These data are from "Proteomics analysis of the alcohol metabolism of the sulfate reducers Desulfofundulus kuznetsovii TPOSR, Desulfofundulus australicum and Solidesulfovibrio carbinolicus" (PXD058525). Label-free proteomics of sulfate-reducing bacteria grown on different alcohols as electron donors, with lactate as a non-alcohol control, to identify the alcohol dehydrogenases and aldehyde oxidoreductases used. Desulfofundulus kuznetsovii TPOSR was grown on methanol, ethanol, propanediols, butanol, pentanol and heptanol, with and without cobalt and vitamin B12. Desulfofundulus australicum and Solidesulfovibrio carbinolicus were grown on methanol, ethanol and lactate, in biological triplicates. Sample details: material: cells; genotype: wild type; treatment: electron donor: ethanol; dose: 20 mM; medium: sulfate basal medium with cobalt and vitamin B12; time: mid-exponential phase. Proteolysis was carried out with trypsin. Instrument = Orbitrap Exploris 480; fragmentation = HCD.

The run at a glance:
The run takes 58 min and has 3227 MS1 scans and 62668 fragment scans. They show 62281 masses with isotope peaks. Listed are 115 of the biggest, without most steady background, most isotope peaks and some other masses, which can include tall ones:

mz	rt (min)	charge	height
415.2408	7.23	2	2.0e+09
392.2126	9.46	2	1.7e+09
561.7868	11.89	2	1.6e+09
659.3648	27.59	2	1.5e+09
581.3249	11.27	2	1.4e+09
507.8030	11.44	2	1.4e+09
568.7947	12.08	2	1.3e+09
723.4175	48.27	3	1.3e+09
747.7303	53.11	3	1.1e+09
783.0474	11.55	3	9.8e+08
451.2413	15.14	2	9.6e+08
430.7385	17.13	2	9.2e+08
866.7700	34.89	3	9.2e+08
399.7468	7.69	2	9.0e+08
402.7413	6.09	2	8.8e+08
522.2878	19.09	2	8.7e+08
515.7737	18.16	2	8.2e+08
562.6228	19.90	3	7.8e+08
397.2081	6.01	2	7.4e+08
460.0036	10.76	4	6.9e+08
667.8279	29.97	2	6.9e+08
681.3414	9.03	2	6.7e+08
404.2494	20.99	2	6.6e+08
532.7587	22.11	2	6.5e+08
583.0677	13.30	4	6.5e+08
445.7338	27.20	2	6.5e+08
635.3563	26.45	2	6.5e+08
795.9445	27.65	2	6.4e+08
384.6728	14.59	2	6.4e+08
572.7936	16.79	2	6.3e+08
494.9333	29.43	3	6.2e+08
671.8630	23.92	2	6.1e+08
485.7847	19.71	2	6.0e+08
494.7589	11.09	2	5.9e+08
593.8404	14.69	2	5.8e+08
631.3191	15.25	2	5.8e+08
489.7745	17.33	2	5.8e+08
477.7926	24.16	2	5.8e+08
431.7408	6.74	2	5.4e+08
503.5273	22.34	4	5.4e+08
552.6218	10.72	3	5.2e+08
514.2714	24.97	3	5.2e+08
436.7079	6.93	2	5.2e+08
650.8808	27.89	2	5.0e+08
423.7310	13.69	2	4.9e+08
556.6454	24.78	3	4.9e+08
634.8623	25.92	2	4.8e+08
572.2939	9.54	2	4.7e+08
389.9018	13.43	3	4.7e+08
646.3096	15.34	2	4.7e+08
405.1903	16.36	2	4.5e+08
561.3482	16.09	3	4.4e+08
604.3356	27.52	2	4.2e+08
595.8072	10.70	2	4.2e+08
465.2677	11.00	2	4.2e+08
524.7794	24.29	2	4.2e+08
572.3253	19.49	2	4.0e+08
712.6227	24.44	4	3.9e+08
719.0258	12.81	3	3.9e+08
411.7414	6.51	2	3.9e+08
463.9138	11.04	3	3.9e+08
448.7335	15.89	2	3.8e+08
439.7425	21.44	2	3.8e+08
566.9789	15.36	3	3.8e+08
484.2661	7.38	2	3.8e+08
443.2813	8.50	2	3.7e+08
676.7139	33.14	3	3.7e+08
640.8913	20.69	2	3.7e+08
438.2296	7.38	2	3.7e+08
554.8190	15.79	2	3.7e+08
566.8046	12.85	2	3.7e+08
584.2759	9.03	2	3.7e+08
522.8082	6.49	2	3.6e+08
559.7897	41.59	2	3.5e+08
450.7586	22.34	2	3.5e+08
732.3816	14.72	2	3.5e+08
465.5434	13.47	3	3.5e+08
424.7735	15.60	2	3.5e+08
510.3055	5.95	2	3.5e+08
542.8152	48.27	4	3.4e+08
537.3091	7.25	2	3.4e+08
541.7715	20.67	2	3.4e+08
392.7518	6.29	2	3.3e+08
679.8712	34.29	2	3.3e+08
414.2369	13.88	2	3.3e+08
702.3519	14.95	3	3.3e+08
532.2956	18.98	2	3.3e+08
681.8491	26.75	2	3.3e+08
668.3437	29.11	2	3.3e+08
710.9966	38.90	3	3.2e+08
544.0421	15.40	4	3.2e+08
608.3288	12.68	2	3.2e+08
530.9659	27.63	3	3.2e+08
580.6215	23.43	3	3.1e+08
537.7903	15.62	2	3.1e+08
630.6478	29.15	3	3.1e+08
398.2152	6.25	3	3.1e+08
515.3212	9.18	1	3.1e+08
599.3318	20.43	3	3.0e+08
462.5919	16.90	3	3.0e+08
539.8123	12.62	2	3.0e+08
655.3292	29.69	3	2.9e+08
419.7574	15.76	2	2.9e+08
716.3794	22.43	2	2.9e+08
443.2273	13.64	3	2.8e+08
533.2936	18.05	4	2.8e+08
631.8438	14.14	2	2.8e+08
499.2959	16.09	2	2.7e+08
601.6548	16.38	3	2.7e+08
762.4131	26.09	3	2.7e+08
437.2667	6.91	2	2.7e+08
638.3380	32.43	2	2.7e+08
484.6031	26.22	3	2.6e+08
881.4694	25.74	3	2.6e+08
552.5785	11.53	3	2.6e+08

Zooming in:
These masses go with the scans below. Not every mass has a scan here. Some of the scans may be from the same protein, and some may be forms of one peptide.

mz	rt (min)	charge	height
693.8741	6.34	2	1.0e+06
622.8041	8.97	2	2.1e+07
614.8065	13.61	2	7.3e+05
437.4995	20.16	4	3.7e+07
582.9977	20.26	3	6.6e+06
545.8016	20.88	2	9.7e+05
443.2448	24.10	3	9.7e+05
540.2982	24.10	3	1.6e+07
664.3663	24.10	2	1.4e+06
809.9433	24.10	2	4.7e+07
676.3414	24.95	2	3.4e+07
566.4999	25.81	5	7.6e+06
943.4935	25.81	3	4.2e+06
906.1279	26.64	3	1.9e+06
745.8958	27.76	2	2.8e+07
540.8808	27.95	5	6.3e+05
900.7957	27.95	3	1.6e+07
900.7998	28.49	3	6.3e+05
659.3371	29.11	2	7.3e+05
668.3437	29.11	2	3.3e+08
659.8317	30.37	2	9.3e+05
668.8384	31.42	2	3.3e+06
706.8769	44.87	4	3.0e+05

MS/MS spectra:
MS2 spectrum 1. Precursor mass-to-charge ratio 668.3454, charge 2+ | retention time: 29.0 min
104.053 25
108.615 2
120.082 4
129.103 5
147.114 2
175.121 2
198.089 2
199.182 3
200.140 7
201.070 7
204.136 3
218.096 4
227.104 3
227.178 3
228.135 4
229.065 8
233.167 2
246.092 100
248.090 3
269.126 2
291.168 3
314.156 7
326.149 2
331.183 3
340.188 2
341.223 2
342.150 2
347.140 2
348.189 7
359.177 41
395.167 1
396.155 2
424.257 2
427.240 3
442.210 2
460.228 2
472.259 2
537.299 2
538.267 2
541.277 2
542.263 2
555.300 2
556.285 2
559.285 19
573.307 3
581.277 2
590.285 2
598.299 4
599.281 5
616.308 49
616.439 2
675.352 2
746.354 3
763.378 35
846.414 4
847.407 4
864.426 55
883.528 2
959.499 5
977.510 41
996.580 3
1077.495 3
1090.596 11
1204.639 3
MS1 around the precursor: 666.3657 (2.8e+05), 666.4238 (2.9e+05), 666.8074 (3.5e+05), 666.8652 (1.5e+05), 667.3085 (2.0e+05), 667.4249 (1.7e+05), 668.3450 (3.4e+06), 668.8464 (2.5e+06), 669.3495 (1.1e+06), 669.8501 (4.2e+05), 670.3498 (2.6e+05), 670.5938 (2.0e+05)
Possible identities:
1) MNILTFGPNGSGK - 0.99
From: Adenylate kinase (adk, A0A4P6I2T3, Solidesulfovibrio carbinolicus)
Fragment annotation: 104.053: imm. M, 120.082: imm. F, 129.103: y1-18, 147.114: y1, 199.182: int IL-28, 200.140: int NI-28, 204.136: y2, 218.096: a2, 227.178: int IL, 228.135: int NI, 229.065: b2-17, 246.092: b2, 269.126: int GPN, 291.168: y3, 326.149: int GPNG, 331.183: a3, 341.223: int NIL, 342.150: b3-17, 348.189: y4, 359.177: b3, 472.259: b4, 541.277: y6-18, 542.263: y6-17, 555.300: b5-18, 556.285: b5-17, 559.285: y6, 573.307: b5, 598.299: y7-18, 599.281: y7-17, 616.308: y7, 746.354: y8-17, 763.378: y8, 846.414: y9-18, 847.407: y9-17, 864.426: y9, 959.499: y10-18, 977.510: y10, 1090.596: y11, 1204.639: y12

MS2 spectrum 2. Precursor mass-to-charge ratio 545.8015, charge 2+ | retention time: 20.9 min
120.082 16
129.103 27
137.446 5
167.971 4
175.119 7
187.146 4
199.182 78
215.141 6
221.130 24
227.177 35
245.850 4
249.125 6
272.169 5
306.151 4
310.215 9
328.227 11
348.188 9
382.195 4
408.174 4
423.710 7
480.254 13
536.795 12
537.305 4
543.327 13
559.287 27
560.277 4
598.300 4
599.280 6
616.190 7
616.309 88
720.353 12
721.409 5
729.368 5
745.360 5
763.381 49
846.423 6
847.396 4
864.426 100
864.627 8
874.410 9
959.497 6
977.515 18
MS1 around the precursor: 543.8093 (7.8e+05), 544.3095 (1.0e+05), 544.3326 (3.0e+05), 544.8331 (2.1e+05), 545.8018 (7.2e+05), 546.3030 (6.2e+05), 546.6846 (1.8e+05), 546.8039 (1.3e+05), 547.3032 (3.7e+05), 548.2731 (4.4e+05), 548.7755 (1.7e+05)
Relative to scan 1, this peptide measures about 245.09 Da lighter. Recurring here: that scan's y4, y6, y7, y8, y9 and y10. Moved by the same mass: scan 1's b4 to 227.177 (b2 here), b5 to 328.227 (b3 here).
Possible identities:
1) ILTFGPNGSGK - 0.99
From: Adenylate kinase (adk, A0A4P6I2T3, Solidesulfovibrio carbinolicus)
Fragment annotation: 120.082: imm. F, 129.103: y1-18, 187.146: int LT-28, 199.182: a2, 215.141: int LT, 221.130: int TF-28, 227.177: b2, 249.125: int TF, 310.215: b3-18, 328.227: b3, 348.188: y4, 382.195: y8(2+), 423.710: y9-18(2+), 480.254: y10-18(2+), 536.795: p-18(2+), 559.287: y6, 598.300: y7-18, 599.280: y7-17, 616.309: y7, 745.360: y8-18, 763.381: y8, 846.423: y9-18, 847.396: y9-17, 864.426: y9, 959.497: y10-18, 977.515: y10

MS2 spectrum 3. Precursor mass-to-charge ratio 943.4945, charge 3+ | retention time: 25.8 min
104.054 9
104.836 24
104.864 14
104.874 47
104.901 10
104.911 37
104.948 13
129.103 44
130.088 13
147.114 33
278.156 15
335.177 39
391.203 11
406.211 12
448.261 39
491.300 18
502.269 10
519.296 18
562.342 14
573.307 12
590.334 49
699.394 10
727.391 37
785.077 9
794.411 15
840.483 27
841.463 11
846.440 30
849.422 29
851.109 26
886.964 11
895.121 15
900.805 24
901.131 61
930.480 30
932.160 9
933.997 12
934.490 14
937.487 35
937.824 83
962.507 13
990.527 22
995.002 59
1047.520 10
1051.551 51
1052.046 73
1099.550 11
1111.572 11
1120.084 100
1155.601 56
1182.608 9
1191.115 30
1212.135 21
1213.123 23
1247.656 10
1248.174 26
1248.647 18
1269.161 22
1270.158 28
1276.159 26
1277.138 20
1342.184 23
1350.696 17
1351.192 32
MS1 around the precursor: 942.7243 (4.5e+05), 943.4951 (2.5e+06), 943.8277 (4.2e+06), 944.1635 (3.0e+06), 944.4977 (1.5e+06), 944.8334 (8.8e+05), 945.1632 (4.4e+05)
Possible identities:
1) KYNLAHIESGAIFREHIGGGTELGMK - 0.99
From: Adenylate kinase (adk, A0A4P6I2T3, Solidesulfovibrio carbinolicus)
Fragment annotation: 104.054: imm. M, 129.103: y1-18, 130.088: y1-17, 147.114: y1, 278.156: y2, 335.177: y3, 391.203: int YNL, 406.211: b3, 448.261: y4, 491.300: a4, 502.269: b4-17, 519.296: b4, 562.342: a5, 573.307: b5-17, 590.334: b5, 699.394: a6, 727.391: b6, 840.483: b7, 846.440: y24(3+), 849.422: y9, 886.964: y17(2+), 930.480: y18(2+), 933.997: b16(2+), 937.487: p-18(3+), 937.824: p-17(3+), 962.507: y10, 990.527: b17(2+), 995.002: y19(2+), 1051.551: y20(2+), 1052.046: y20(2+) 13C, 1099.550: y11, 1111.572: y21-17(2+), 1120.084: y21(2+), 1155.601: y22(2+), 1182.608: b22-17(2+), 1191.115: b22(2+), 1212.135: y23(2+), 1247.656: b23(2+), 1269.161: y24(2+), 1276.159: b24(2+), 1342.184: y25-17(2+), 1350.696: y25(2+), 1351.192: y25(2+) 13C

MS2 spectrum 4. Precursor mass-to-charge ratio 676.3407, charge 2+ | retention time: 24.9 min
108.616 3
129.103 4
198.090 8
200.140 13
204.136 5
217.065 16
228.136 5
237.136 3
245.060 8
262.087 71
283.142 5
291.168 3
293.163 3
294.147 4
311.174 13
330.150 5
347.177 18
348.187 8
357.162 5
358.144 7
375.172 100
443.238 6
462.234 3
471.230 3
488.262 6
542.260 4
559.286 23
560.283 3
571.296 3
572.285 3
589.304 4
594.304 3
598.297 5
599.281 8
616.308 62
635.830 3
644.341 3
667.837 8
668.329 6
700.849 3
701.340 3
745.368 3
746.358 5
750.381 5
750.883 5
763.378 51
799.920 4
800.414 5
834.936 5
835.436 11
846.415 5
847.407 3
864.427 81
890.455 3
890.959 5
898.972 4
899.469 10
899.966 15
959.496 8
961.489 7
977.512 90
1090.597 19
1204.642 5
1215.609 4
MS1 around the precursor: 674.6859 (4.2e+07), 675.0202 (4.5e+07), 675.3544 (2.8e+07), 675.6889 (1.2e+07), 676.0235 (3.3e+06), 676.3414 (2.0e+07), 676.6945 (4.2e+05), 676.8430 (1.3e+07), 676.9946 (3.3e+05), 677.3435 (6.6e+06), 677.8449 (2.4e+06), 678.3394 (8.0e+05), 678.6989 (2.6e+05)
Against scan 1, the neutral mass is about 15.99 Da heavier. Shared peaks include that scan's y4, y6, y7, y8, y9, y10, y11 and y12. Shifted by that mass: scan 1's b2 to 262.087, b3 to 375.172, b4 to 488.262, b5 to 589.304.
Possible identities:
1) M(ox)NILTFGPNGSGK - 0.99
From: Adenylate kinase (adk, A0A4P6I2T3, Solidesulfovibrio carbinolicus)
Fragment annotation: 129.103: y1-18, 198.090: b2-64, 200.140: int NI-28, 204.136: y2, 228.136: int NI, 245.060: b2-17, 262.087: b2, 291.168: y3, 311.174: b3-64, 347.177: a3, 348.187: y4, 357.162: b3-18, 358.144: b3-17, 375.172: b3, 462.234: y5, 471.230: b4-17, 488.262: b4, 542.260: y6-17, 559.286: y6, 571.296: b5-18, 572.285: b5-17, 589.304: b5, 594.304: y12-17(2+), 598.297: y7-18, 599.281: y7-17, 616.308: y7, 644.341: p-64(2+), 745.368: y8-18, 746.358: y8-17, 763.378: y8, 846.415: y9-18, 847.407: y9-17, 864.427: y9, 890.455: b8, 959.496: y10-18, 977.512: y10, 1090.597: y11, 1204.642: y12

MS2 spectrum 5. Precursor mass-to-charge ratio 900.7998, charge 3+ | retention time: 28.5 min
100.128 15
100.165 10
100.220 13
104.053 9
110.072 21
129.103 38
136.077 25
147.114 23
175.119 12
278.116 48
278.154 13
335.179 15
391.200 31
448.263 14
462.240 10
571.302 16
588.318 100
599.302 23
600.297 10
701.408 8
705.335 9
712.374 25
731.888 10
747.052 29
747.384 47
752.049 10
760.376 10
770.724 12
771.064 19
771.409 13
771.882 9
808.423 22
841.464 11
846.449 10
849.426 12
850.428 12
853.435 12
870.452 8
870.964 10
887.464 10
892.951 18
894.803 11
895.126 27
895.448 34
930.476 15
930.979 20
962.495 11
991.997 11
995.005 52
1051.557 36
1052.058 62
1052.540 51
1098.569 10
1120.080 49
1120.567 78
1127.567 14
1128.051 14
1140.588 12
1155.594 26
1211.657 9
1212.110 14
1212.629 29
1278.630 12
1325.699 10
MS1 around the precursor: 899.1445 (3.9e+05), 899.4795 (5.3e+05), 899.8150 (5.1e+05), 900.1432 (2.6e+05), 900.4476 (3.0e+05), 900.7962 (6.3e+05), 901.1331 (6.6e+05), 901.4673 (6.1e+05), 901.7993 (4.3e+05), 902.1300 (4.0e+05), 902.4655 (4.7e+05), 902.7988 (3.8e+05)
Compared with scan 3, this peptide measures about 128.08 Da lighter. The peaks in common include scan 3's y9, y10, y18(2+), y19(2+), y20(2+), y21(2+), y22(2+) and y24(3+). Shifted by that mass, divided by the ion's charge: scan 3's b5 to 462.240 (b4 here), b6 to 599.302 (b5 here), b24(2+) to 1212.110 (b23(2+) here).
Possible identities:
1) YNLAHIESGAIFREHIGGGTELGMK - 0.99
From: Adenylate kinase (adk, A0A4P6I2T3, Solidesulfovibrio carbinolicus)
Fragment annotation: 104.053: imm. M, 110.072: imm. H, 129.103: y1-18, 136.077: imm. Y, 147.114: y1, 278.116: b2, 278.154: y2, 335.179: y3, 391.200: b3, 448.263: y4, 462.240: b4, 571.302: a5, 599.302: b5, 712.374: b6, 808.423: y23(3+), 846.449: y24(3+), 849.426: y9, 850.428: y9 13C, 894.803: p-18(3+), 895.126: p-17(3+), 930.476: y18(2+), 930.979: y18(2+) 13C, 962.495: y10, 995.005: y19(2+), 1051.557: y20(2+), 1052.058: y20(2+) 13C, 1120.080: y21(2+), 1155.594: y22(2+), 1212.110: b23(2+)

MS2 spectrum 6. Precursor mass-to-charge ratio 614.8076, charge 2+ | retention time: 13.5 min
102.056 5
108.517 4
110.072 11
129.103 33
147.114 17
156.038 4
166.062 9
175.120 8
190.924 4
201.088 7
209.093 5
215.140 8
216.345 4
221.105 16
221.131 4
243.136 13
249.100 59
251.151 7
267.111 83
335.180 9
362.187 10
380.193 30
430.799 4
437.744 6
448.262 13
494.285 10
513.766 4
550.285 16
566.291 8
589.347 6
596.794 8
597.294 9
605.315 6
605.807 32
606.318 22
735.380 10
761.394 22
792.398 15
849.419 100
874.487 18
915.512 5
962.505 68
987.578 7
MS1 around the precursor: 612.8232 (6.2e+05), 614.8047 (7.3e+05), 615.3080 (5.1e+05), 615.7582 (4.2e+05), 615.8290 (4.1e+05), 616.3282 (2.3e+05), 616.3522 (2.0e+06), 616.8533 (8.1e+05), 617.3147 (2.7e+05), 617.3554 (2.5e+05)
Compared with scan 5, this peptide measures about 1471.78 Da lighter. Shared peaks include scan 5's y1, y3, y4, y9 and y10.
Possible identities:
1) EHIGGGTELGMK - 0.99
From: Adenylate kinase (adk, A0A4P6I2T3, Solidesulfovibrio carbinolicus)
Fragment annotation: 102.056: a1, 110.072: imm. H, 129.103: y1-18, 147.114: y1, 215.140: int EL-28, 243.136: int EL, 249.100: b2-18, 251.151: int HI, 267.111: b2, 335.180: y3, 362.187: b3-18, 380.193: b3, 448.262: y4, 550.285: y11(2+), 605.807: p-18(2+), 735.380: y7, 792.398: y8, 849.419: y9, 962.505: y10

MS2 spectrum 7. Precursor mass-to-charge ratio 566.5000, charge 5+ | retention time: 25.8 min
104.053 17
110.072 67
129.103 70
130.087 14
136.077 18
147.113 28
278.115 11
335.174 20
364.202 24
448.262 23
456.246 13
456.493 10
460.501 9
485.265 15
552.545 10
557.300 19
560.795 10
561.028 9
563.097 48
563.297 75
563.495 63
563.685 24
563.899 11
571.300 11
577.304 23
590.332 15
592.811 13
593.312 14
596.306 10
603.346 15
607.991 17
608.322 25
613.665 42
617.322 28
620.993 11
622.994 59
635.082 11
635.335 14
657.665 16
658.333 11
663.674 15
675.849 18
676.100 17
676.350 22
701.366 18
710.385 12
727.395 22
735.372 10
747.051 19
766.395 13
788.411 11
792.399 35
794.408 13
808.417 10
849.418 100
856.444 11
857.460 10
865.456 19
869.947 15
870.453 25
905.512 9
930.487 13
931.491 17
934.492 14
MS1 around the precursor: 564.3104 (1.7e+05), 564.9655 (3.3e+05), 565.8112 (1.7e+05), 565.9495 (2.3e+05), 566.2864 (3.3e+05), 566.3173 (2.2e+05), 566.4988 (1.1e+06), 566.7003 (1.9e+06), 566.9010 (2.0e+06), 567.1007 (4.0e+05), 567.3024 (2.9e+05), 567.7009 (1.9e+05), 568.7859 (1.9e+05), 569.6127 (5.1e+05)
The same neutral mass as scan 3, in a different charge state and at about the same time. Shared peaks include that scan's b5, b6, y1, y3, y4, y9 and y18(2+).
Possible identities:
1) KYNLAHIESGAIFREHIGGGTELGMK - 0.99
From: Adenylate kinase (adk, A0A4P6I2T3, Solidesulfovibrio carbinolicus)
Fragment annotation: 104.053: imm. M, 110.072: imm. H, 129.103: y1-18, 130.087: y1-17, 136.077: imm. Y, 147.113: y1, 278.115: int YN, 335.174: y3, 364.202: b6(2+), 448.262: y4, 485.265: b8(2+), 557.300: b10(2+), 563.097: p-17(5+), 563.297: p-17(5+) 13C, 563.495: p-17(5+) 13C2, 577.304: y5, 590.332: b5, 592.811: b11(2+), 593.312: b11(2+) 13C, 622.994: b16(3+), 663.674: y19(3+), 701.366: y20(3+), 727.395: b6, 735.372: y7, 747.051: y21(3+), 766.395: y14(2+), 792.399: y8, 794.408: b22(3+), 808.417: y23(3+), 849.418: y9, 856.444: b15-18(2+), 865.456: b15(2+), 930.487: y18(2+)

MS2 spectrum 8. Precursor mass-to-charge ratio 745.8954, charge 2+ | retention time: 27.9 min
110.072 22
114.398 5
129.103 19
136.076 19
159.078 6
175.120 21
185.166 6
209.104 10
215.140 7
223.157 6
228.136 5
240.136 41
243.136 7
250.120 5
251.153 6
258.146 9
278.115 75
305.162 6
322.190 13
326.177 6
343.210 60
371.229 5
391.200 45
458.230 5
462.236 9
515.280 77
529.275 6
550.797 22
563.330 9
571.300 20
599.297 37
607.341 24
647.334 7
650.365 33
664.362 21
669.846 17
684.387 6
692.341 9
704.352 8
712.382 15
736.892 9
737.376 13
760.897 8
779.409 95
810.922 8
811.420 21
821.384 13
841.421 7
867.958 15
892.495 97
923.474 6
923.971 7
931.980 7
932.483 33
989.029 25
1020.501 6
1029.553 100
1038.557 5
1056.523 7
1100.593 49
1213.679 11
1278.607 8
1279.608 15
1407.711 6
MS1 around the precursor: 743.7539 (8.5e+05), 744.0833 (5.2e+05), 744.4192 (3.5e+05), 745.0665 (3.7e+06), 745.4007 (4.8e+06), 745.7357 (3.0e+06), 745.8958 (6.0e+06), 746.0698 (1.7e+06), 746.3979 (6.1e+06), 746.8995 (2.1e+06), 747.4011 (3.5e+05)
Compared with scan 5, this peptide measures about 1209.60 Da lighter. Shared peaks include scan 5's b2, b3, b4, b5 and b6. Moved by the same mass, divided by the ion's charge: scan 5's y21(2+) to 515.280 (y9(2+) here), y22(2+) to 550.797 (y10(2+) here).
Possible identities:
1) YNLAHIESGAIFR - 0.99
From: Adenylate kinase (adk, A0A4P6I2T3, Solidesulfovibrio carbinolicus)
Fragment annotation: 110.072: imm. H, 136.076: imm. Y, 175.120: y1, 209.104: int AH, 215.140: int IE-28, 223.157: int HI-28, 228.136: int NL, 243.136: int IE, 250.120: a2, 251.153: int HI, 278.115: b2, 305.162: y2-17, 322.190: y2, 391.200: b3, 462.236: b4, 515.280: y9(2+), 550.797: y10(2+), 563.330: y5, 571.300: a5, 599.297: b5, 607.341: y11(2+), 650.365: y6, 664.362: y12(2+), 684.387: a6, 712.382: b6, 736.892: p-18(2+), 737.376: p-17(2+), 779.409: y7, 841.421: b7, 892.495: y8, 1029.553: y9, 1056.523: b10, 1100.593: y10, 1213.679: y11
Apparently also in the isolation window: GTVIEITLKEEAKEYADPAR (3+, m/z 745.06): 159.078: b2, 258.146: b3, 343.210: y3, 371.229: b4, 529.275: y5, 692.341: y6, 821.384: y7, 1278.607: y11

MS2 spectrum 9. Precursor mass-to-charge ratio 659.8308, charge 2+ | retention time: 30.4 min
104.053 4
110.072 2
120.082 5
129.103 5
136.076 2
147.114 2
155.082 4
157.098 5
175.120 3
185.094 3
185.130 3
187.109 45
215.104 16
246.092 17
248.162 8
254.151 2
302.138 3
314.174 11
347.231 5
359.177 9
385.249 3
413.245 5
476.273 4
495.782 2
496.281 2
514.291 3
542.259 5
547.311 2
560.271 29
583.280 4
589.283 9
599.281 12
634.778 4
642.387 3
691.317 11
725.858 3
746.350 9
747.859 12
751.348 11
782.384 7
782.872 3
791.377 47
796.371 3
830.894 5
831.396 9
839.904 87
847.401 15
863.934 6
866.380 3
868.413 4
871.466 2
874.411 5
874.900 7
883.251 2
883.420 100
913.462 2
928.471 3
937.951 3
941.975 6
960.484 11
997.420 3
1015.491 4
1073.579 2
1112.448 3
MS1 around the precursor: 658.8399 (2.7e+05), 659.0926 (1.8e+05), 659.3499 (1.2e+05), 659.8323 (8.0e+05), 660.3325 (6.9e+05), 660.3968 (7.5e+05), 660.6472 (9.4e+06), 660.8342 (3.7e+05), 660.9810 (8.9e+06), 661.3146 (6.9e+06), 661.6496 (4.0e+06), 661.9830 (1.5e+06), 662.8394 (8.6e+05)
Relative to scan 1, this peptide measures about 17.03 Da lighter. Recurring here: scan 1's b2, b3 and y1. Shifted by that mass: that scan's y6 to 542.259, y7 to 599.281, y8 to 746.350, y9 to 847.401, y10 to 960.484.
Possible identities:
1) MNILTFGPN(-nh3)GSGK - 0.50
From: Adenylate kinase (adk, A0A4P6I2T3, Solidesulfovibrio carbinolicus), if the peptide is right
Fragment annotation: 104.053: imm. M, 120.082: imm. F, 129.103: y1-18, 147.114: y1, 187.109: y2-17, 246.092: b2, 359.177: b3, 542.259: y6, 599.281: y7, 746.350: y8, 847.401: y9, 960.484: y10, 1073.579: y11

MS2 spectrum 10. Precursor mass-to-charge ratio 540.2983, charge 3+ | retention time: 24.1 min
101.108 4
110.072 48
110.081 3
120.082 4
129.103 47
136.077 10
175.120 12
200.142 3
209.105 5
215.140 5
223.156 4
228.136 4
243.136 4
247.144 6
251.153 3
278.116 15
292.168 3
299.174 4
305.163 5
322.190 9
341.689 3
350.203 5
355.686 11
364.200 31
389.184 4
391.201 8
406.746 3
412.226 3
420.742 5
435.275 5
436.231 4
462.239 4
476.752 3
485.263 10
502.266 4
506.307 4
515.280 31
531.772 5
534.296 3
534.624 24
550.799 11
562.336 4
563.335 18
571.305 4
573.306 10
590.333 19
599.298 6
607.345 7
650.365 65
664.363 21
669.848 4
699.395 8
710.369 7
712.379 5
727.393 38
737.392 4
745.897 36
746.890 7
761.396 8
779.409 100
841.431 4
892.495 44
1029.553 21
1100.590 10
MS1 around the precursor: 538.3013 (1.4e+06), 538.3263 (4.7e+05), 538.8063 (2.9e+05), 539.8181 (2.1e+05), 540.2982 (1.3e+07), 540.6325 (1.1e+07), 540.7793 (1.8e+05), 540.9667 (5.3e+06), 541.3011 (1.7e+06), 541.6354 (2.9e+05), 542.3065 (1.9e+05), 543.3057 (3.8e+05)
Relative to scan 8, the neutral mass is about 128.10 Da heavier. Recurring here: that scan's y7, y8, y9, y9(2+), y10, y10(2+), y11(2+) and y12(2+). Shifted by that mass: scan 8's b4 to 590.333 (b5 here), b5 to 727.393 (b6 here).
Possible identities:
1) KYNLAHIESGAIFR - 0.99
From: Adenylate kinase (adk, A0A4P6I2T3, Solidesulfovibrio carbinolicus)
Fragment annotation: 101.108: a1, 110.072: imm. H, 120.082: imm. F, 136.077: imm. Y, 175.120: y1, 200.142: int NL-28, 209.105: int AH, 215.140: int IE-28, 223.156: int HI-28, 228.136: int NL, 243.136: int IE, 251.153: int HI, 278.116: int YN, 292.168: b2, 299.174: int NLA, 305.163: y2-17, 322.190: y2, 355.686: b6-17(2+), 364.200: b6(2+), 389.184: b3-17, 391.201: int YNL, 412.226: b7-17(2+), 420.742: b7(2+), 435.275: y3, 436.231: int NLAH, 462.239: int YNLA, 476.752: b8-17(2+), 485.263: b8(2+), 502.266: b4-17, 506.307: y4, 515.280: y9(2+), 534.296: p-18(3+), 534.624: p-17(3+), 550.799: y10(2+), 562.336: a5, 563.335: y5, 573.306: b5-17, 590.333: b5, 607.345: y11(2+), 650.365: y6, 664.363: y12(2+), 699.395: a6, 710.369: b6-17, 727.393: b6, 745.897: y13(2+), 761.396: y7-18, 779.409: y7, 892.495: y8, 1029.553: y9, 1100.590: y10

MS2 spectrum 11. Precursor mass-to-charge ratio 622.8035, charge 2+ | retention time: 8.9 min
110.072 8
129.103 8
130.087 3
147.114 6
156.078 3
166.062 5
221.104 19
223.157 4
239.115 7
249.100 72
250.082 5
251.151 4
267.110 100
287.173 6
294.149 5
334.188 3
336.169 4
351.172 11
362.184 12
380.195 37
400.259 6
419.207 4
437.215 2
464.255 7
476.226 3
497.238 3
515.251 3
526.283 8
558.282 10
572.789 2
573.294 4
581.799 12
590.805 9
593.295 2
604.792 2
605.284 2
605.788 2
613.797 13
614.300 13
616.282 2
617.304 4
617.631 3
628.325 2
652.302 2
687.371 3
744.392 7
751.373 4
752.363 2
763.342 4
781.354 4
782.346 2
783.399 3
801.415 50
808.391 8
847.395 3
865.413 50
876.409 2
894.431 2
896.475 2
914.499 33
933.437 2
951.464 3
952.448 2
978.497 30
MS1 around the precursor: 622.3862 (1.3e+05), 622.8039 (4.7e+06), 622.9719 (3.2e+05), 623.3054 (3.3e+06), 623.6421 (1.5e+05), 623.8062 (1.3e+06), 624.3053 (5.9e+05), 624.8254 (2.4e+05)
Compared with scan 6, the neutral mass is about 15.99 Da heavier. The peaks in common include scan 6's b2, b3 and y1. Moved by the same mass: scan 6's y3 to 351.172, y4 to 464.255, y7 to 751.373, y8 to 808.391, y9 to 865.413.
Possible identities:
1) EHIGGGTELGM(ox)K - 0.99
From: Adenylate kinase (adk, A0A4P6I2T3, Solidesulfovibrio carbinolicus)
Fragment annotation: 110.072: imm. H, 129.103: y1-18, 130.087: y1-17, 147.114: y1, 223.157: int HI-28, 239.115: a2, 249.100: b2-18, 251.151: int HI, 267.110: b2, 287.173: y3-64, 294.149: y2, 351.172: y3, 362.184: b3-18, 380.195: b3, 400.259: y4-64, 419.207: b4-18, 437.215: b4, 464.255: y4, 476.226: b10(2+), 526.283: y11-64(2+), 558.282: y11(2+), 590.805: p-64(2+), 593.295: y5, 613.797: p-18(2+), 614.300: p-17(2+), 652.302: b7, 687.371: y7-64, 744.392: y8-64, 751.373: y7, 763.342: b8-18, 781.354: b8, 801.415: y9-64, 808.391: y8, 847.395: y9-18, 865.413: y9, 894.431: b9, 914.499: y10-64, 933.437: b10-18, 951.464: b10, 978.497: y10

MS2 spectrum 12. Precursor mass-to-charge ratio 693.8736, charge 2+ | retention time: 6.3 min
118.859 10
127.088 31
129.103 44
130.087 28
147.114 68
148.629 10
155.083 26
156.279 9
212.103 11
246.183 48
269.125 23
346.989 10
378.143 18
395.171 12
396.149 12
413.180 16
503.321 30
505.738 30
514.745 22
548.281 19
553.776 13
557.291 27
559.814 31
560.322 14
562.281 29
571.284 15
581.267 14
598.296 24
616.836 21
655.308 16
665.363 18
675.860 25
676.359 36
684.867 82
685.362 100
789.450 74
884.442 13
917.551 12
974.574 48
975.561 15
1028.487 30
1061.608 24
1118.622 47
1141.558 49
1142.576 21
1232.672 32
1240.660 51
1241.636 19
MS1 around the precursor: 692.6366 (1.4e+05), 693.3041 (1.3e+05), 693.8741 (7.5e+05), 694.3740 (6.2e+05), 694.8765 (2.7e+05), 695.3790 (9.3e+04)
Possible identities:
1) GPNGSGKGTQGSLVK - 0.99
From: Adenylate kinase (adk, A0A4P6I2T3, Solidesulfovibrio carbinolicus)
Fragment annotation: 127.088: a2, 129.103: y1-18, 130.087: y1-17, 147.114: y1, 155.083: b2, 212.103: int PN, 246.183: y2, 269.125: b3, 395.171: b5-18, 396.149: b5-17, 413.180: b5, 503.321: y5, 505.738: b12-18(2+), 514.745: b12(2+), 559.814: y12(2+), 562.281: b13-18(2+), 571.284: b13(2+), 581.267: b7-17, 598.296: b7, 616.836: y13(2+), 665.363: y14(2+), 684.867: p-18(2+), 685.362: p-17(2+), 789.450: y8, 917.551: y9, 974.574: y10, 1028.487: b12, 1061.608: y11, 1118.622: y12, 1141.558: b13, 1232.672: y13

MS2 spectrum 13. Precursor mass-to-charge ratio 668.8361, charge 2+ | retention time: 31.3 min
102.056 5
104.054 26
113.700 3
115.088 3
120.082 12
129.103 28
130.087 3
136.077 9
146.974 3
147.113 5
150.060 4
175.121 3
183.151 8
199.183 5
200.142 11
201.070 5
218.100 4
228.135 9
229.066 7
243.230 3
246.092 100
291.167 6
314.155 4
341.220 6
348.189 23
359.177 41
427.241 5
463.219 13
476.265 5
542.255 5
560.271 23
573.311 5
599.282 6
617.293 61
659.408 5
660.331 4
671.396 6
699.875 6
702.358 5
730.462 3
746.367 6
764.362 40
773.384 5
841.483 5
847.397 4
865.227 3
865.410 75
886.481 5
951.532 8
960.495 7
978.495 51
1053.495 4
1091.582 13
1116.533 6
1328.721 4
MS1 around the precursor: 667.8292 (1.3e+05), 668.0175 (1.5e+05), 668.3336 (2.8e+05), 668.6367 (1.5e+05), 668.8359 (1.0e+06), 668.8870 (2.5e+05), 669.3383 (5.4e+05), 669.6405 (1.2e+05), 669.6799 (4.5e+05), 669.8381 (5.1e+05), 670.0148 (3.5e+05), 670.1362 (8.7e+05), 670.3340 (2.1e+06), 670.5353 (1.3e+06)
Compared with scan 1, this peptide measures about 0.98 Da heavier. Shared peaks include that scan's b2, b3, b5, y1, y3 and y4. Moved by the same mass: that scan's y6 to 560.271, y7 to 617.293, y8 to 764.362, y9 to 865.410, y10 to 978.495.
Possible identities:
1) MNILTFGPN(deam)GSGK - 0.99
From: Adenylate kinase (adk, A0A4P6I2T3, Solidesulfovibrio carbinolicus)
Fragment annotation: 104.054: imm. M, 120.082: imm. F, 129.103: y1-18, 130.087: y1-17, 147.113: y1, 200.142: int NI-28, 218.100: a2, 228.135: int NI, 229.066: b2-17, 246.092: b2, 291.167: y3, 341.220: int NIL, 348.189: y4, 359.177: b3, 463.219: y5, 542.255: y6-18, 560.271: y6, 573.311: b5, 599.282: y7-18, 617.293: y7, 764.362: y8, 847.397: y9-18, 865.410: y9, 978.495: y10, 1091.582: y11

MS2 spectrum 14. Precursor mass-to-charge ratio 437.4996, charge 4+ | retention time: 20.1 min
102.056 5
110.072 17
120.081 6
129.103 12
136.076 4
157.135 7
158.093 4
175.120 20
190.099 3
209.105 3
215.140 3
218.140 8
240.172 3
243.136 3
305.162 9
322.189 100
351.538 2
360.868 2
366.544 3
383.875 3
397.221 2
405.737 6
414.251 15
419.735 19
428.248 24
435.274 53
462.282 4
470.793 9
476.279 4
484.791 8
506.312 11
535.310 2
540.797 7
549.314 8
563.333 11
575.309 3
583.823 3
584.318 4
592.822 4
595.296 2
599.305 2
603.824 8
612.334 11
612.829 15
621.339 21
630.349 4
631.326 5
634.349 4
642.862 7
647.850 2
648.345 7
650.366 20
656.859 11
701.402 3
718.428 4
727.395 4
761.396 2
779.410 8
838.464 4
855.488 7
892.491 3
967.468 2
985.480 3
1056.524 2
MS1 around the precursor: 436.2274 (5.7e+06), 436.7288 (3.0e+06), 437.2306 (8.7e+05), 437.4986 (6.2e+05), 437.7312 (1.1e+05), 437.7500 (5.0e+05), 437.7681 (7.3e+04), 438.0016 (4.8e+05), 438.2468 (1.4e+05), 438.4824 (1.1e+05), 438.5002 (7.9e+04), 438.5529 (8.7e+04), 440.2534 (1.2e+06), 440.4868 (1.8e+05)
Relative to scan 10, this peptide measures about 128.10 Da heavier. The peaks in common include that scan's y1, y2, y3, y4, y5, y6, y7 and y8. Shifted by that mass, divided by the ion's charge: scan 10's b5 to 718.428 (b6 here), b6 to 855.488 (b7 here), b6(2+) to 428.248 (b7(2+) here), b7(2+) to 484.791 (b8(2+) here), b8(2+) to 549.314 (b9(2+) here).
Possible identities:
1) KKYNLAHIESGAIFR - 0.99
From: Adenylate kinase (adk, A0A4P6I2T3, Solidesulfovibrio carbinolicus)
Fragment annotation: 102.056: imm. E, 110.072: imm. H, 120.081: imm. F, 129.103: b2(2+), 136.076: imm. Y, 158.093: y1-17, 175.120: y1, 209.105: int AH, 215.140: int IE-28, 218.140: y3(2+), 240.172: b2-17, 243.136: int IE, 305.162: y2-17, 322.189: y2, 366.544: b9(3+), 419.735: b7-17(2+), 428.248: b7(2+), 435.274: y3, 476.279: b8-17(2+), 484.791: b8(2+), 506.312: y4, 540.797: b9-17(2+), 549.314: b9(2+), 563.333: y5, 583.823: b10-18(2+), 584.318: b10-17(2+), 612.334: b11-18(2+), 612.829: b11-17(2+), 621.339: b11(2+), 647.850: b12-18(2+), 648.345: b12-17(2+), 650.366: y6, 656.859: b12(2+), 701.402: b6-17, 718.428: b6, 761.396: y7-18, 779.410: y7, 838.464: b7-17, 855.488: b7, 892.491: y8

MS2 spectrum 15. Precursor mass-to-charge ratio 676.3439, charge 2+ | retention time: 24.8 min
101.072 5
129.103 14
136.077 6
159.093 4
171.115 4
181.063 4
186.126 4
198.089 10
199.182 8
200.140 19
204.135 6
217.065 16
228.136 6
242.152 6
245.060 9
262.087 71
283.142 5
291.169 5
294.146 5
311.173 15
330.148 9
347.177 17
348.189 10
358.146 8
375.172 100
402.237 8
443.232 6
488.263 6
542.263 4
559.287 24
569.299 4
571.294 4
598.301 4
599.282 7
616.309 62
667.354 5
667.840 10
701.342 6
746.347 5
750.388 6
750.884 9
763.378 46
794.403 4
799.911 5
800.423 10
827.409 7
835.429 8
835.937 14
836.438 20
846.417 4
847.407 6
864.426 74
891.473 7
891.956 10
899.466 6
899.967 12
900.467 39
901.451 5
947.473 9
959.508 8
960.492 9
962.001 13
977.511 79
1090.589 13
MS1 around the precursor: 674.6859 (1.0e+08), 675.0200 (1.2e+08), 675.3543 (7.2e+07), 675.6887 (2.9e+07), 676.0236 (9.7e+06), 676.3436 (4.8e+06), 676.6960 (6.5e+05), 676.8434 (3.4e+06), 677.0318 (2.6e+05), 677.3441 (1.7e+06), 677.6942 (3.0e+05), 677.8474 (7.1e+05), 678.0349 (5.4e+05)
Same precursor as scan 4 and at about the same time. Recurring here: scan 4's y3, y4, y6, y7, y8, y9, y10 and y11.
Possible identities:
1) M(ox)NILTFGPNGSGK - 0.99
From: Adenylate kinase (adk, A0A4P6I2T3, Solidesulfovibrio carbinolicus)
Fragment annotation: 129.103: y1-18, 186.126: y2-18, 198.089: b2-64, 200.140: int NI-28, 204.135: y2, 228.136: int NI, 245.060: b2-17, 262.087: b2, 291.169: y3, 311.173: b3-64, 347.177: a3, 348.189: y4, 358.146: b3-17, 375.172: b3, 542.263: y6-17, 559.287: y6, 571.294: b5-18, 598.301: y7-18, 599.282: y7-17, 616.309: y7, 746.347: y8-17, 763.378: y8, 846.417: y9-18, 847.407: y9-17, 864.426: y9, 959.508: y10-18, 960.492: y10-17, 977.511: y10, 1090.589: y11

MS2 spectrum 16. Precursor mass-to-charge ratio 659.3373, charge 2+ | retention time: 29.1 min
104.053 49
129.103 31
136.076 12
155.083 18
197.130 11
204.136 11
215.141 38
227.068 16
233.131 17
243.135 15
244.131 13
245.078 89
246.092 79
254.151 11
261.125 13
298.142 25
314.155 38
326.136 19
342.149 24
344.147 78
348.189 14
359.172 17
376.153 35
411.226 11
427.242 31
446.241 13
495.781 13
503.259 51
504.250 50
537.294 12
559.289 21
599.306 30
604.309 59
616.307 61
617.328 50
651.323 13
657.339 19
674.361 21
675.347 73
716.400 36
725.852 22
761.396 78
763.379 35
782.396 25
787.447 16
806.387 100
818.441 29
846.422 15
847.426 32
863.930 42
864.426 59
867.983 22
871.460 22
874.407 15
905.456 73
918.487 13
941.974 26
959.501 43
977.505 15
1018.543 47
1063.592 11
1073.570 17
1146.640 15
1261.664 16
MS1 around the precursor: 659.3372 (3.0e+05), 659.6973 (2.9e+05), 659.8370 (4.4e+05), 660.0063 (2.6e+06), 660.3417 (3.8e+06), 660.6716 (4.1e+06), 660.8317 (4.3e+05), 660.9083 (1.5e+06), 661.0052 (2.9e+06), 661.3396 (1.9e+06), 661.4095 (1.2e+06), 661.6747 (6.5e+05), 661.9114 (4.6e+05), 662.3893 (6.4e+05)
Relative to scan 1, the neutral mass is about 18.02 Da lighter. Shared peaks include that scan's b2, b3, y2, y4, y6, y7 and y8. Shifted by that mass: that scan's y9 to 846.422, y10 to 959.501.
Possible identities:
1) MNILT(-h2o)FGPNGSGK - 0.70
From: Adenylate kinase (adk, A0A4P6I2T3, Solidesulfovibrio carbinolicus), if the peptide is right
Fragment annotation: 104.053: imm. M, 129.103: y1-18, 204.136: y2, 246.092: b2, 342.149: b3-17, 348.189: y4, 359.172: b3, 537.294: b5-18, 559.289: y6, 616.307: y7, 763.379: y8, 846.422: y9, 959.501: y10

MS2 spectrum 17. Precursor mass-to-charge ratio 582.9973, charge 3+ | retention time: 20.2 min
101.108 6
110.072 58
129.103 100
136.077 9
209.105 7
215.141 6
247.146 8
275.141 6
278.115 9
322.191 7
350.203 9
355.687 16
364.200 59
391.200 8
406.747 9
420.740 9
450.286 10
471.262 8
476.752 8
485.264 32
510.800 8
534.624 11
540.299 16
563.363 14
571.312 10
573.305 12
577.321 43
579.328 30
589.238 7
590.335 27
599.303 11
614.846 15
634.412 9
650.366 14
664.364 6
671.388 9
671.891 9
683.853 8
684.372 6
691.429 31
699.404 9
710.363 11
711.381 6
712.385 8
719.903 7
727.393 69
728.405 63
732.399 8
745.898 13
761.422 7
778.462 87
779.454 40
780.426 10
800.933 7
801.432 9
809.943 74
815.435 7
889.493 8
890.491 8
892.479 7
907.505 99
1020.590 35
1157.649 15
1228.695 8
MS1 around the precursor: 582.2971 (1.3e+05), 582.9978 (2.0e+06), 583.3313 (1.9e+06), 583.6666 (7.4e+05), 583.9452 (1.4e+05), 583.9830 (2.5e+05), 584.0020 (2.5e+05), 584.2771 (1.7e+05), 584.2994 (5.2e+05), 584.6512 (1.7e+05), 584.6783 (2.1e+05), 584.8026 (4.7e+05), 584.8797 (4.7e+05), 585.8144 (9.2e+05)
Same neutral mass and time as scan 14, whose b2(2+), y2, y6 and y8 recur. So this is probably the same peptide, although on its own this scan gives no match.
Possible identities: no confident match

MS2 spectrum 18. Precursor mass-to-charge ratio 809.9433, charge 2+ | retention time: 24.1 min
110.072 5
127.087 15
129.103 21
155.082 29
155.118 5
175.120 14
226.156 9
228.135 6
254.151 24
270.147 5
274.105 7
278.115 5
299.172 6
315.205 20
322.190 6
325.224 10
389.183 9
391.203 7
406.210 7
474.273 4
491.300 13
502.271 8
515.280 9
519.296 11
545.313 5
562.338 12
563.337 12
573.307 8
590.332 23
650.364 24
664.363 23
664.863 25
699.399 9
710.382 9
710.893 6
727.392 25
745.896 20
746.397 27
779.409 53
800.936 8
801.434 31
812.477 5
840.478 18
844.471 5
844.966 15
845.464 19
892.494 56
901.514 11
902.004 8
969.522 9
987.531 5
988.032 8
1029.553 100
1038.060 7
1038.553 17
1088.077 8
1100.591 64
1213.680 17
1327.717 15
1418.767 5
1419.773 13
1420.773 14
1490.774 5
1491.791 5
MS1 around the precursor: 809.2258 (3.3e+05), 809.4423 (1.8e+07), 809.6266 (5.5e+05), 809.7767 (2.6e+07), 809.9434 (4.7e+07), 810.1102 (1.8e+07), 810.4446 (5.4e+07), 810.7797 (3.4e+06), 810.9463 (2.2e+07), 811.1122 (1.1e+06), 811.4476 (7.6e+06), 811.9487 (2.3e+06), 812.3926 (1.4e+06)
Same neutral mass as scan 10, in a different charge state and at about the same time. Shared peaks include scan 10's y6, y7, y8, y9, y9(2+), y10, y12(2+) and y13(2+).
Possible identities:
1) KYNLAHIESGAIFR - 0.99
From: Adenylate kinase (adk, A0A4P6I2T3, Solidesulfovibrio carbinolicus)
Fragment annotation: 110.072: imm. H, 175.120: y1, 228.135: int NL, 274.105: int ESG, 278.115: int YN, 299.172: int NLA, 322.190: y2, 389.183: b3-17, 391.203: int YNL, 406.210: b3, 491.300: a4, 502.271: b4-17, 515.280: y9(2+), 519.296: b4, 562.338: a5, 563.337: y5, 573.307: b5-17, 590.332: b5, 650.364: y6, 664.363: y12(2+), 664.863: y12(2+) 13C, 699.399: a6, 727.392: b6, 745.896: y13(2+), 746.397: y13(2+) 13C, 779.409: y7, 800.936: p-18(2+), 801.434: p-17(2+), 812.477: a7, 840.478: b7, 892.494: y8, 969.522: b8, 1029.553: y9, 1100.591: y10, 1213.680: y11, 1327.717: y12, 1490.774: y13
Apparently also in the isolation window: GPVVTGDLPATPYEKPFVKDPAK (3+, m/z 809.44): 155.082: b2, 254.151: b3, 315.205: y3, 901.514: y8, 1418.767: y12

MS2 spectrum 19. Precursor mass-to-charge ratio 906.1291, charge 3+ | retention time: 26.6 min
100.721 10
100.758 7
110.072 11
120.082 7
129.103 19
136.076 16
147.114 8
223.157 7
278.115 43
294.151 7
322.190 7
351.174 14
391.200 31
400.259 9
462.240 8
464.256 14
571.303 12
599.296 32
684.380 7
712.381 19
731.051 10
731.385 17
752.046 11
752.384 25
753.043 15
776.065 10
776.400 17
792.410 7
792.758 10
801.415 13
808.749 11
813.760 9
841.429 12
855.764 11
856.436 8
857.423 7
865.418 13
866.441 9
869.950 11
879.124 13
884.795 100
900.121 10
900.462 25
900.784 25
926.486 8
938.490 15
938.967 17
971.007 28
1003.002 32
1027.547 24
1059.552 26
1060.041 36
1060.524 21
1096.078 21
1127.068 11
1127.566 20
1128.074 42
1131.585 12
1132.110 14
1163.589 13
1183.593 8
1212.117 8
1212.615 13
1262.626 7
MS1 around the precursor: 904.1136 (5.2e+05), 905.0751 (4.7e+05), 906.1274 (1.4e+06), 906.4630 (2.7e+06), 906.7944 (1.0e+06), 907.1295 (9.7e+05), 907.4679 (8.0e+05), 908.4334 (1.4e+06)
Compared with scan 5, the neutral mass is about 15.99 Da heavier. The peaks in common include scan 5's b2, b3, b4, b5, b6, b23(2+) and y1. Shifted by that mass, divided by the ion's charge: scan 5's y3 to 351.174, y4 to 464.256, y9 to 865.418, y18(2+) to 938.490, y19(2+) to 1003.002.
Possible identities:
1) YNLAHIESGAIFREHIGGGTELGM(ox)K - 0.99
From: Adenylate kinase (adk, A0A4P6I2T3, Solidesulfovibrio carbinolicus)
Fragment annotation: 110.072: imm. H, 120.082: imm. F, 129.103: y1-18, 136.076: imm. Y, 147.114: y1, 278.115: b2, 294.151: y2, 322.190: int LAH, 351.174: y3, 391.200: b3, 400.259: y4-64, 462.240: b4, 464.256: y4, 571.303: a5, 599.296: b5, 712.381: b6, 776.065: y22(3+), 776.400: y22(3+) 13C, 792.410: b14-18(2+), 801.415: b14(2+), 813.760: y23(3+), 841.429: b7, 865.418: y9, 866.441: y16(2+), 869.950: b15(2+), 884.795: p-64(3+), 900.121: p-18(3+), 900.462: p-17(3+), 926.486: b16(2+), 938.490: y18(2+), 971.007: y19-64(2+), 1003.002: y19(2+), 1027.547: y20-64(2+), 1059.552: y20(2+), 1096.078: y21-64(2+), 1127.068: b21(2+), 1127.566: b21(2+) 13C, 1128.074: y21(2+), 1163.589: y22(2+), 1183.593: b22(2+), 1212.117: b23(2+), 1212.615: b23(2+) 13C

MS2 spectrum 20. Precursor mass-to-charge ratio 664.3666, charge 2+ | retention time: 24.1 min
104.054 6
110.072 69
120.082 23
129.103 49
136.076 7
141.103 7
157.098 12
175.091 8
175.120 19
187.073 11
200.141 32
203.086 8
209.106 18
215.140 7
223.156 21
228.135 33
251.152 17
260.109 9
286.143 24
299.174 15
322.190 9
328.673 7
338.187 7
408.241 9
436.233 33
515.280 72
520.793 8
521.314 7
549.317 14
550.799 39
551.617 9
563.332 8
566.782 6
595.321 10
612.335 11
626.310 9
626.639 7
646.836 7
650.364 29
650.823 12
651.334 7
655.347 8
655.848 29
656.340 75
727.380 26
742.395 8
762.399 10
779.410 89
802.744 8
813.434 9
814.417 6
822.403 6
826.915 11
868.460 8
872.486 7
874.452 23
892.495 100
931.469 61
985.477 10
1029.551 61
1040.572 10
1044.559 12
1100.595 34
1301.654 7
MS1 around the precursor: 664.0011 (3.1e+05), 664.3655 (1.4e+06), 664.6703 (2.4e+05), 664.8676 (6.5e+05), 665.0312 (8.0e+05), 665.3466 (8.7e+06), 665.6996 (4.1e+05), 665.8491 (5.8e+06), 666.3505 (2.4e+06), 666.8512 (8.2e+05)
Compared with scan 8, this peptide measures about 163.06 Da lighter. Recurring here: scan 8's y5, y6, y7, y8, y9, y9(2+), y10 and y10(2+). Shifted by that mass: scan 8's b3 to 228.135 (b2 here), b4 to 299.174 (b3 here), b5 to 436.233 (b4 here), b6 to 549.317 (b5 here).
Possible identities:
1) NLAHIESGAIFR - 0.99
From: Adenylate kinase (adk, A0A4P6I2T3, Solidesulfovibrio carbinolicus)
Fragment annotation: 110.072: imm. H, 120.082: imm. F, 175.120: y1, 200.141: a2, 209.106: int AH, 223.156: int HI-28, 228.135: b2, 251.152: int HI, 299.174: b3, 322.190: y2, 408.241: a4, 436.233: b4, 515.280: y9(2+), 549.317: b5, 550.799: y10(2+), 563.332: y5, 650.364: y6, 655.848: p-17(2+), 779.410: y7, 892.495: y8, 1029.551: y9, 1100.595: y10

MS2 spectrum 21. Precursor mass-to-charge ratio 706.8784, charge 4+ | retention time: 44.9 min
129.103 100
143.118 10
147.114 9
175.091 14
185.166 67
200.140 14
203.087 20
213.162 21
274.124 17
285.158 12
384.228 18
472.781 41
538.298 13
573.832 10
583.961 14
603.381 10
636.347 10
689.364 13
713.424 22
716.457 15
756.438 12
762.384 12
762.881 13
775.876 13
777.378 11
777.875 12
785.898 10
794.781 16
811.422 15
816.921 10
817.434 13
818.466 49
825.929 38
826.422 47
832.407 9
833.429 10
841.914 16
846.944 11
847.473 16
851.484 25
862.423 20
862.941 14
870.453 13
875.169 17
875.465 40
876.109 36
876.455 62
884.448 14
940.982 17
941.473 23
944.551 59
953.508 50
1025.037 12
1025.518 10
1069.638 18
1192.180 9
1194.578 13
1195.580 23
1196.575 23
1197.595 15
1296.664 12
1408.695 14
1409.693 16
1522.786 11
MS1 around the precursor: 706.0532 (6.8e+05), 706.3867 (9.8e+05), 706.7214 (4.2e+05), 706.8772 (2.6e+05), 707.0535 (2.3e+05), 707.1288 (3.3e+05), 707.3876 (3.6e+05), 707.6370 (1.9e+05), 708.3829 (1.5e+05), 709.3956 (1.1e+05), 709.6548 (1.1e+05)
Possible identities:
1) AKGYIDKGELVPDEITIPMILETLK and a potassium ion in place of a proton (+37.956 Da), position not fixed by the fragments - 0.40
From: Adenylate kinase (adk, A0A4P6I2T3, Solidesulfovibrio carbinolicus), if the peptide is right
Fragment annotation: 129.103: y1-18, 147.114: y1, 200.140: b2, 472.781: y8(2+), 538.298: b10(2+), 603.381: y5, 636.347: b12(2+), 716.457: y6, 777.378: b14(2+), 777.875: b14(2+) 13C, 816.921: y14-18(2+), 825.929: y14(2+), 875.465: y15(2+), 884.448: b16(2+), 940.982: b17(2+), 944.551: y8, 1025.037: y18(2+)

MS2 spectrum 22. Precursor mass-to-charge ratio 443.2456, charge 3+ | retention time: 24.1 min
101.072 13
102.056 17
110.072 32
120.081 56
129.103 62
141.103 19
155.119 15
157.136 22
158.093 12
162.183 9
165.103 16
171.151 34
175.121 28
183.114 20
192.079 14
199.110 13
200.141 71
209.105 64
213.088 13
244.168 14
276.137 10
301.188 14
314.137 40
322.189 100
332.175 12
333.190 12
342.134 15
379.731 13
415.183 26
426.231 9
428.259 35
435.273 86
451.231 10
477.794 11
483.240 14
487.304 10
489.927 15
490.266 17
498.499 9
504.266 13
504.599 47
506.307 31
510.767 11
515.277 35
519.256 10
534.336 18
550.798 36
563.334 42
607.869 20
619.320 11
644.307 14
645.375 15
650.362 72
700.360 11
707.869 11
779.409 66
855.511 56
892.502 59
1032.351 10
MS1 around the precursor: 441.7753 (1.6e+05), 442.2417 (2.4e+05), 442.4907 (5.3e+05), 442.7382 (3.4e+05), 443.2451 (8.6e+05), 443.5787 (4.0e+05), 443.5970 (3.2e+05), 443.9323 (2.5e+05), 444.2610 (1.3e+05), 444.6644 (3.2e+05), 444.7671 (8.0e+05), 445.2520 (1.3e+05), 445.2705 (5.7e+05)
The same neutral mass as scan 20, at another charge and at about the same time. Shared peaks include scan 20's y1, y2, y5, y6, y7, y8, y9(2+) and y10(2+).
Possible identities:
1) NLAHIESGAIFR - 0.99
From: Adenylate kinase (adk, A0A4P6I2T3, Solidesulfovibrio carbinolicus)
Fragment annotation: 102.056: imm. E, 110.072: imm. H, 120.081: imm. F, 158.093: y1-17, 175.121: y1, 200.141: a2, 209.105: int AH, 322.189: y2, 435.273: y3, 451.231: int AHIE, 506.307: y4, 515.277: y9(2+), 550.798: y10(2+), 563.334: y5, 650.362: y6, 779.409: y7, 892.502: y8

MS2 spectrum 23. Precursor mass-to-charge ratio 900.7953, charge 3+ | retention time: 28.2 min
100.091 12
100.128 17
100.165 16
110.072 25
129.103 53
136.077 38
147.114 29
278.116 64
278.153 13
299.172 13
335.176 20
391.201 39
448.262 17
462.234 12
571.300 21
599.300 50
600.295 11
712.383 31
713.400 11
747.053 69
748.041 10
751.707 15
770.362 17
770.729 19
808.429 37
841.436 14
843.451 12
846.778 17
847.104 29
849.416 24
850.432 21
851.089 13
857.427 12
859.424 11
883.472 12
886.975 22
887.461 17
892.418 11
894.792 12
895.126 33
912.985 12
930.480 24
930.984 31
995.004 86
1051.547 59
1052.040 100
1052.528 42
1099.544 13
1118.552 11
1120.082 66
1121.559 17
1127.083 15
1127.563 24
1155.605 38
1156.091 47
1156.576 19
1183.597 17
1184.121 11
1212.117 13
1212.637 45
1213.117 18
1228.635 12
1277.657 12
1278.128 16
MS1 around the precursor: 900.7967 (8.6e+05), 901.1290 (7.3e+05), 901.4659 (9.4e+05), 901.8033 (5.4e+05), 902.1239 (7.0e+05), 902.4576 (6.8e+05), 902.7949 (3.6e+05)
Same precursor as scan 5 and at about the same time. Shared peaks include that scan's y4, y9, y18(2+), y19(2+), y20(2+), y21(2+), y22(2+) and y23(3+).
Possible identities:
1) YNLAHIESGAIFREHIGGGTELGMK - 0.99
From: Adenylate kinase (adk, A0A4P6I2T3, Solidesulfovibrio carbinolicus)
Fragment annotation: 110.072: imm. H, 129.103: y1-18, 136.077: imm. Y, 147.114: y1, 278.116: b2, 278.153: y2, 299.172: int NLA, 335.176: y3, 391.201: b3, 448.262: y4, 462.234: b4, 571.300: a5, 599.300: b5, 712.383: b6, 770.729: y22(3+), 808.429: y23(3+), 841.436: b7, 849.416: y9, 886.975: y17(2+), 894.792: p-18(3+), 895.126: p-17(3+), 930.480: y18(2+), 930.984: y18(2+) 13C, 995.004: y19(2+), 1051.547: y20(2+), 1052.040: y20(2+) 13C, 1118.552: b21-17(2+), 1120.082: y21(2+), 1127.083: b21(2+), 1155.605: y22(2+), 1183.597: b22(2+), 1212.117: b23(2+), 1277.657: b24(2+)

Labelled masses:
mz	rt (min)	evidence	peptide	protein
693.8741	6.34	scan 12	GPNGSGKGTQGSLVK	adk
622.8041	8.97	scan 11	EHIGGGTELGM(ox)K	adk
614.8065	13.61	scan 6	EHIGGGTELGMK	adk
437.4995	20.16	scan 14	KKYNLAHIESGAIFR	adk
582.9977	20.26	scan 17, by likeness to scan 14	KKYNLAHIESGAIFR	adk
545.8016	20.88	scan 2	ILTFGPNGSGK	adk
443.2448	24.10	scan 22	NLAHIESGAIFR	adk
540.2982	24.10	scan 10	KYNLAHIESGAIFR	adk
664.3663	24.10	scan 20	NLAHIESGAIFR	adk
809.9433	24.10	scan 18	KYNLAHIESGAIFR	adk
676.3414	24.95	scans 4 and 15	M(ox)NILTFGPNGSGK	adk
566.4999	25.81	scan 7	KYNLAHIESGAIFREHIGGGTELGMK	adk
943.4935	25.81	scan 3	KYNLAHIESGAIFREHIGGGTELGMK	adk
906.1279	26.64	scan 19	YNLAHIESGAIFREHIGGGTELGM(ox)K	adk
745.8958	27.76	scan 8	YNLAHIESGAIFR	adk
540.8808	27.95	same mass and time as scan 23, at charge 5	YNLAHIESGAIFREHIGGGTELGMK	adk
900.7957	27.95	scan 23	YNLAHIESGAIFREHIGGGTELGMK	adk
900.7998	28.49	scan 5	YNLAHIESGAIFREHIGGGTELGMK	adk
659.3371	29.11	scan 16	MNILT(-h2o)FGPNGSGK (uncertain)	adk, if the peptide is right
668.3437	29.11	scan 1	MNILTFGPNGSGK	adk
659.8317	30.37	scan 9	MNILTFGPN(-nh3)GSGK (uncertain)	adk, if the peptide is right
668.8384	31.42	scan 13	MNILTFGPN(deam)GSGK	adk
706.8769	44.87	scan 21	AKGYIDKGELVPDEITIPMILETLK plus a potassium ion in place of a proton (+37.956 Da), site not determined (only a guess)	adk, if the peptide is right

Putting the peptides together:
- Scans 1, 2, 3, 4, 5, 6, 7, 8, 10, 11, 12, 13, 14, 15, 18, 19, 20, 22 and 23: 10 peptides of Adenylate kinase (adk, A0A4P6I2T3, Solidesulfovibrio carbinolicus). These scans cover residues 1-48 of its 223 residues. Scans 9, 16 and 21 may belong here too.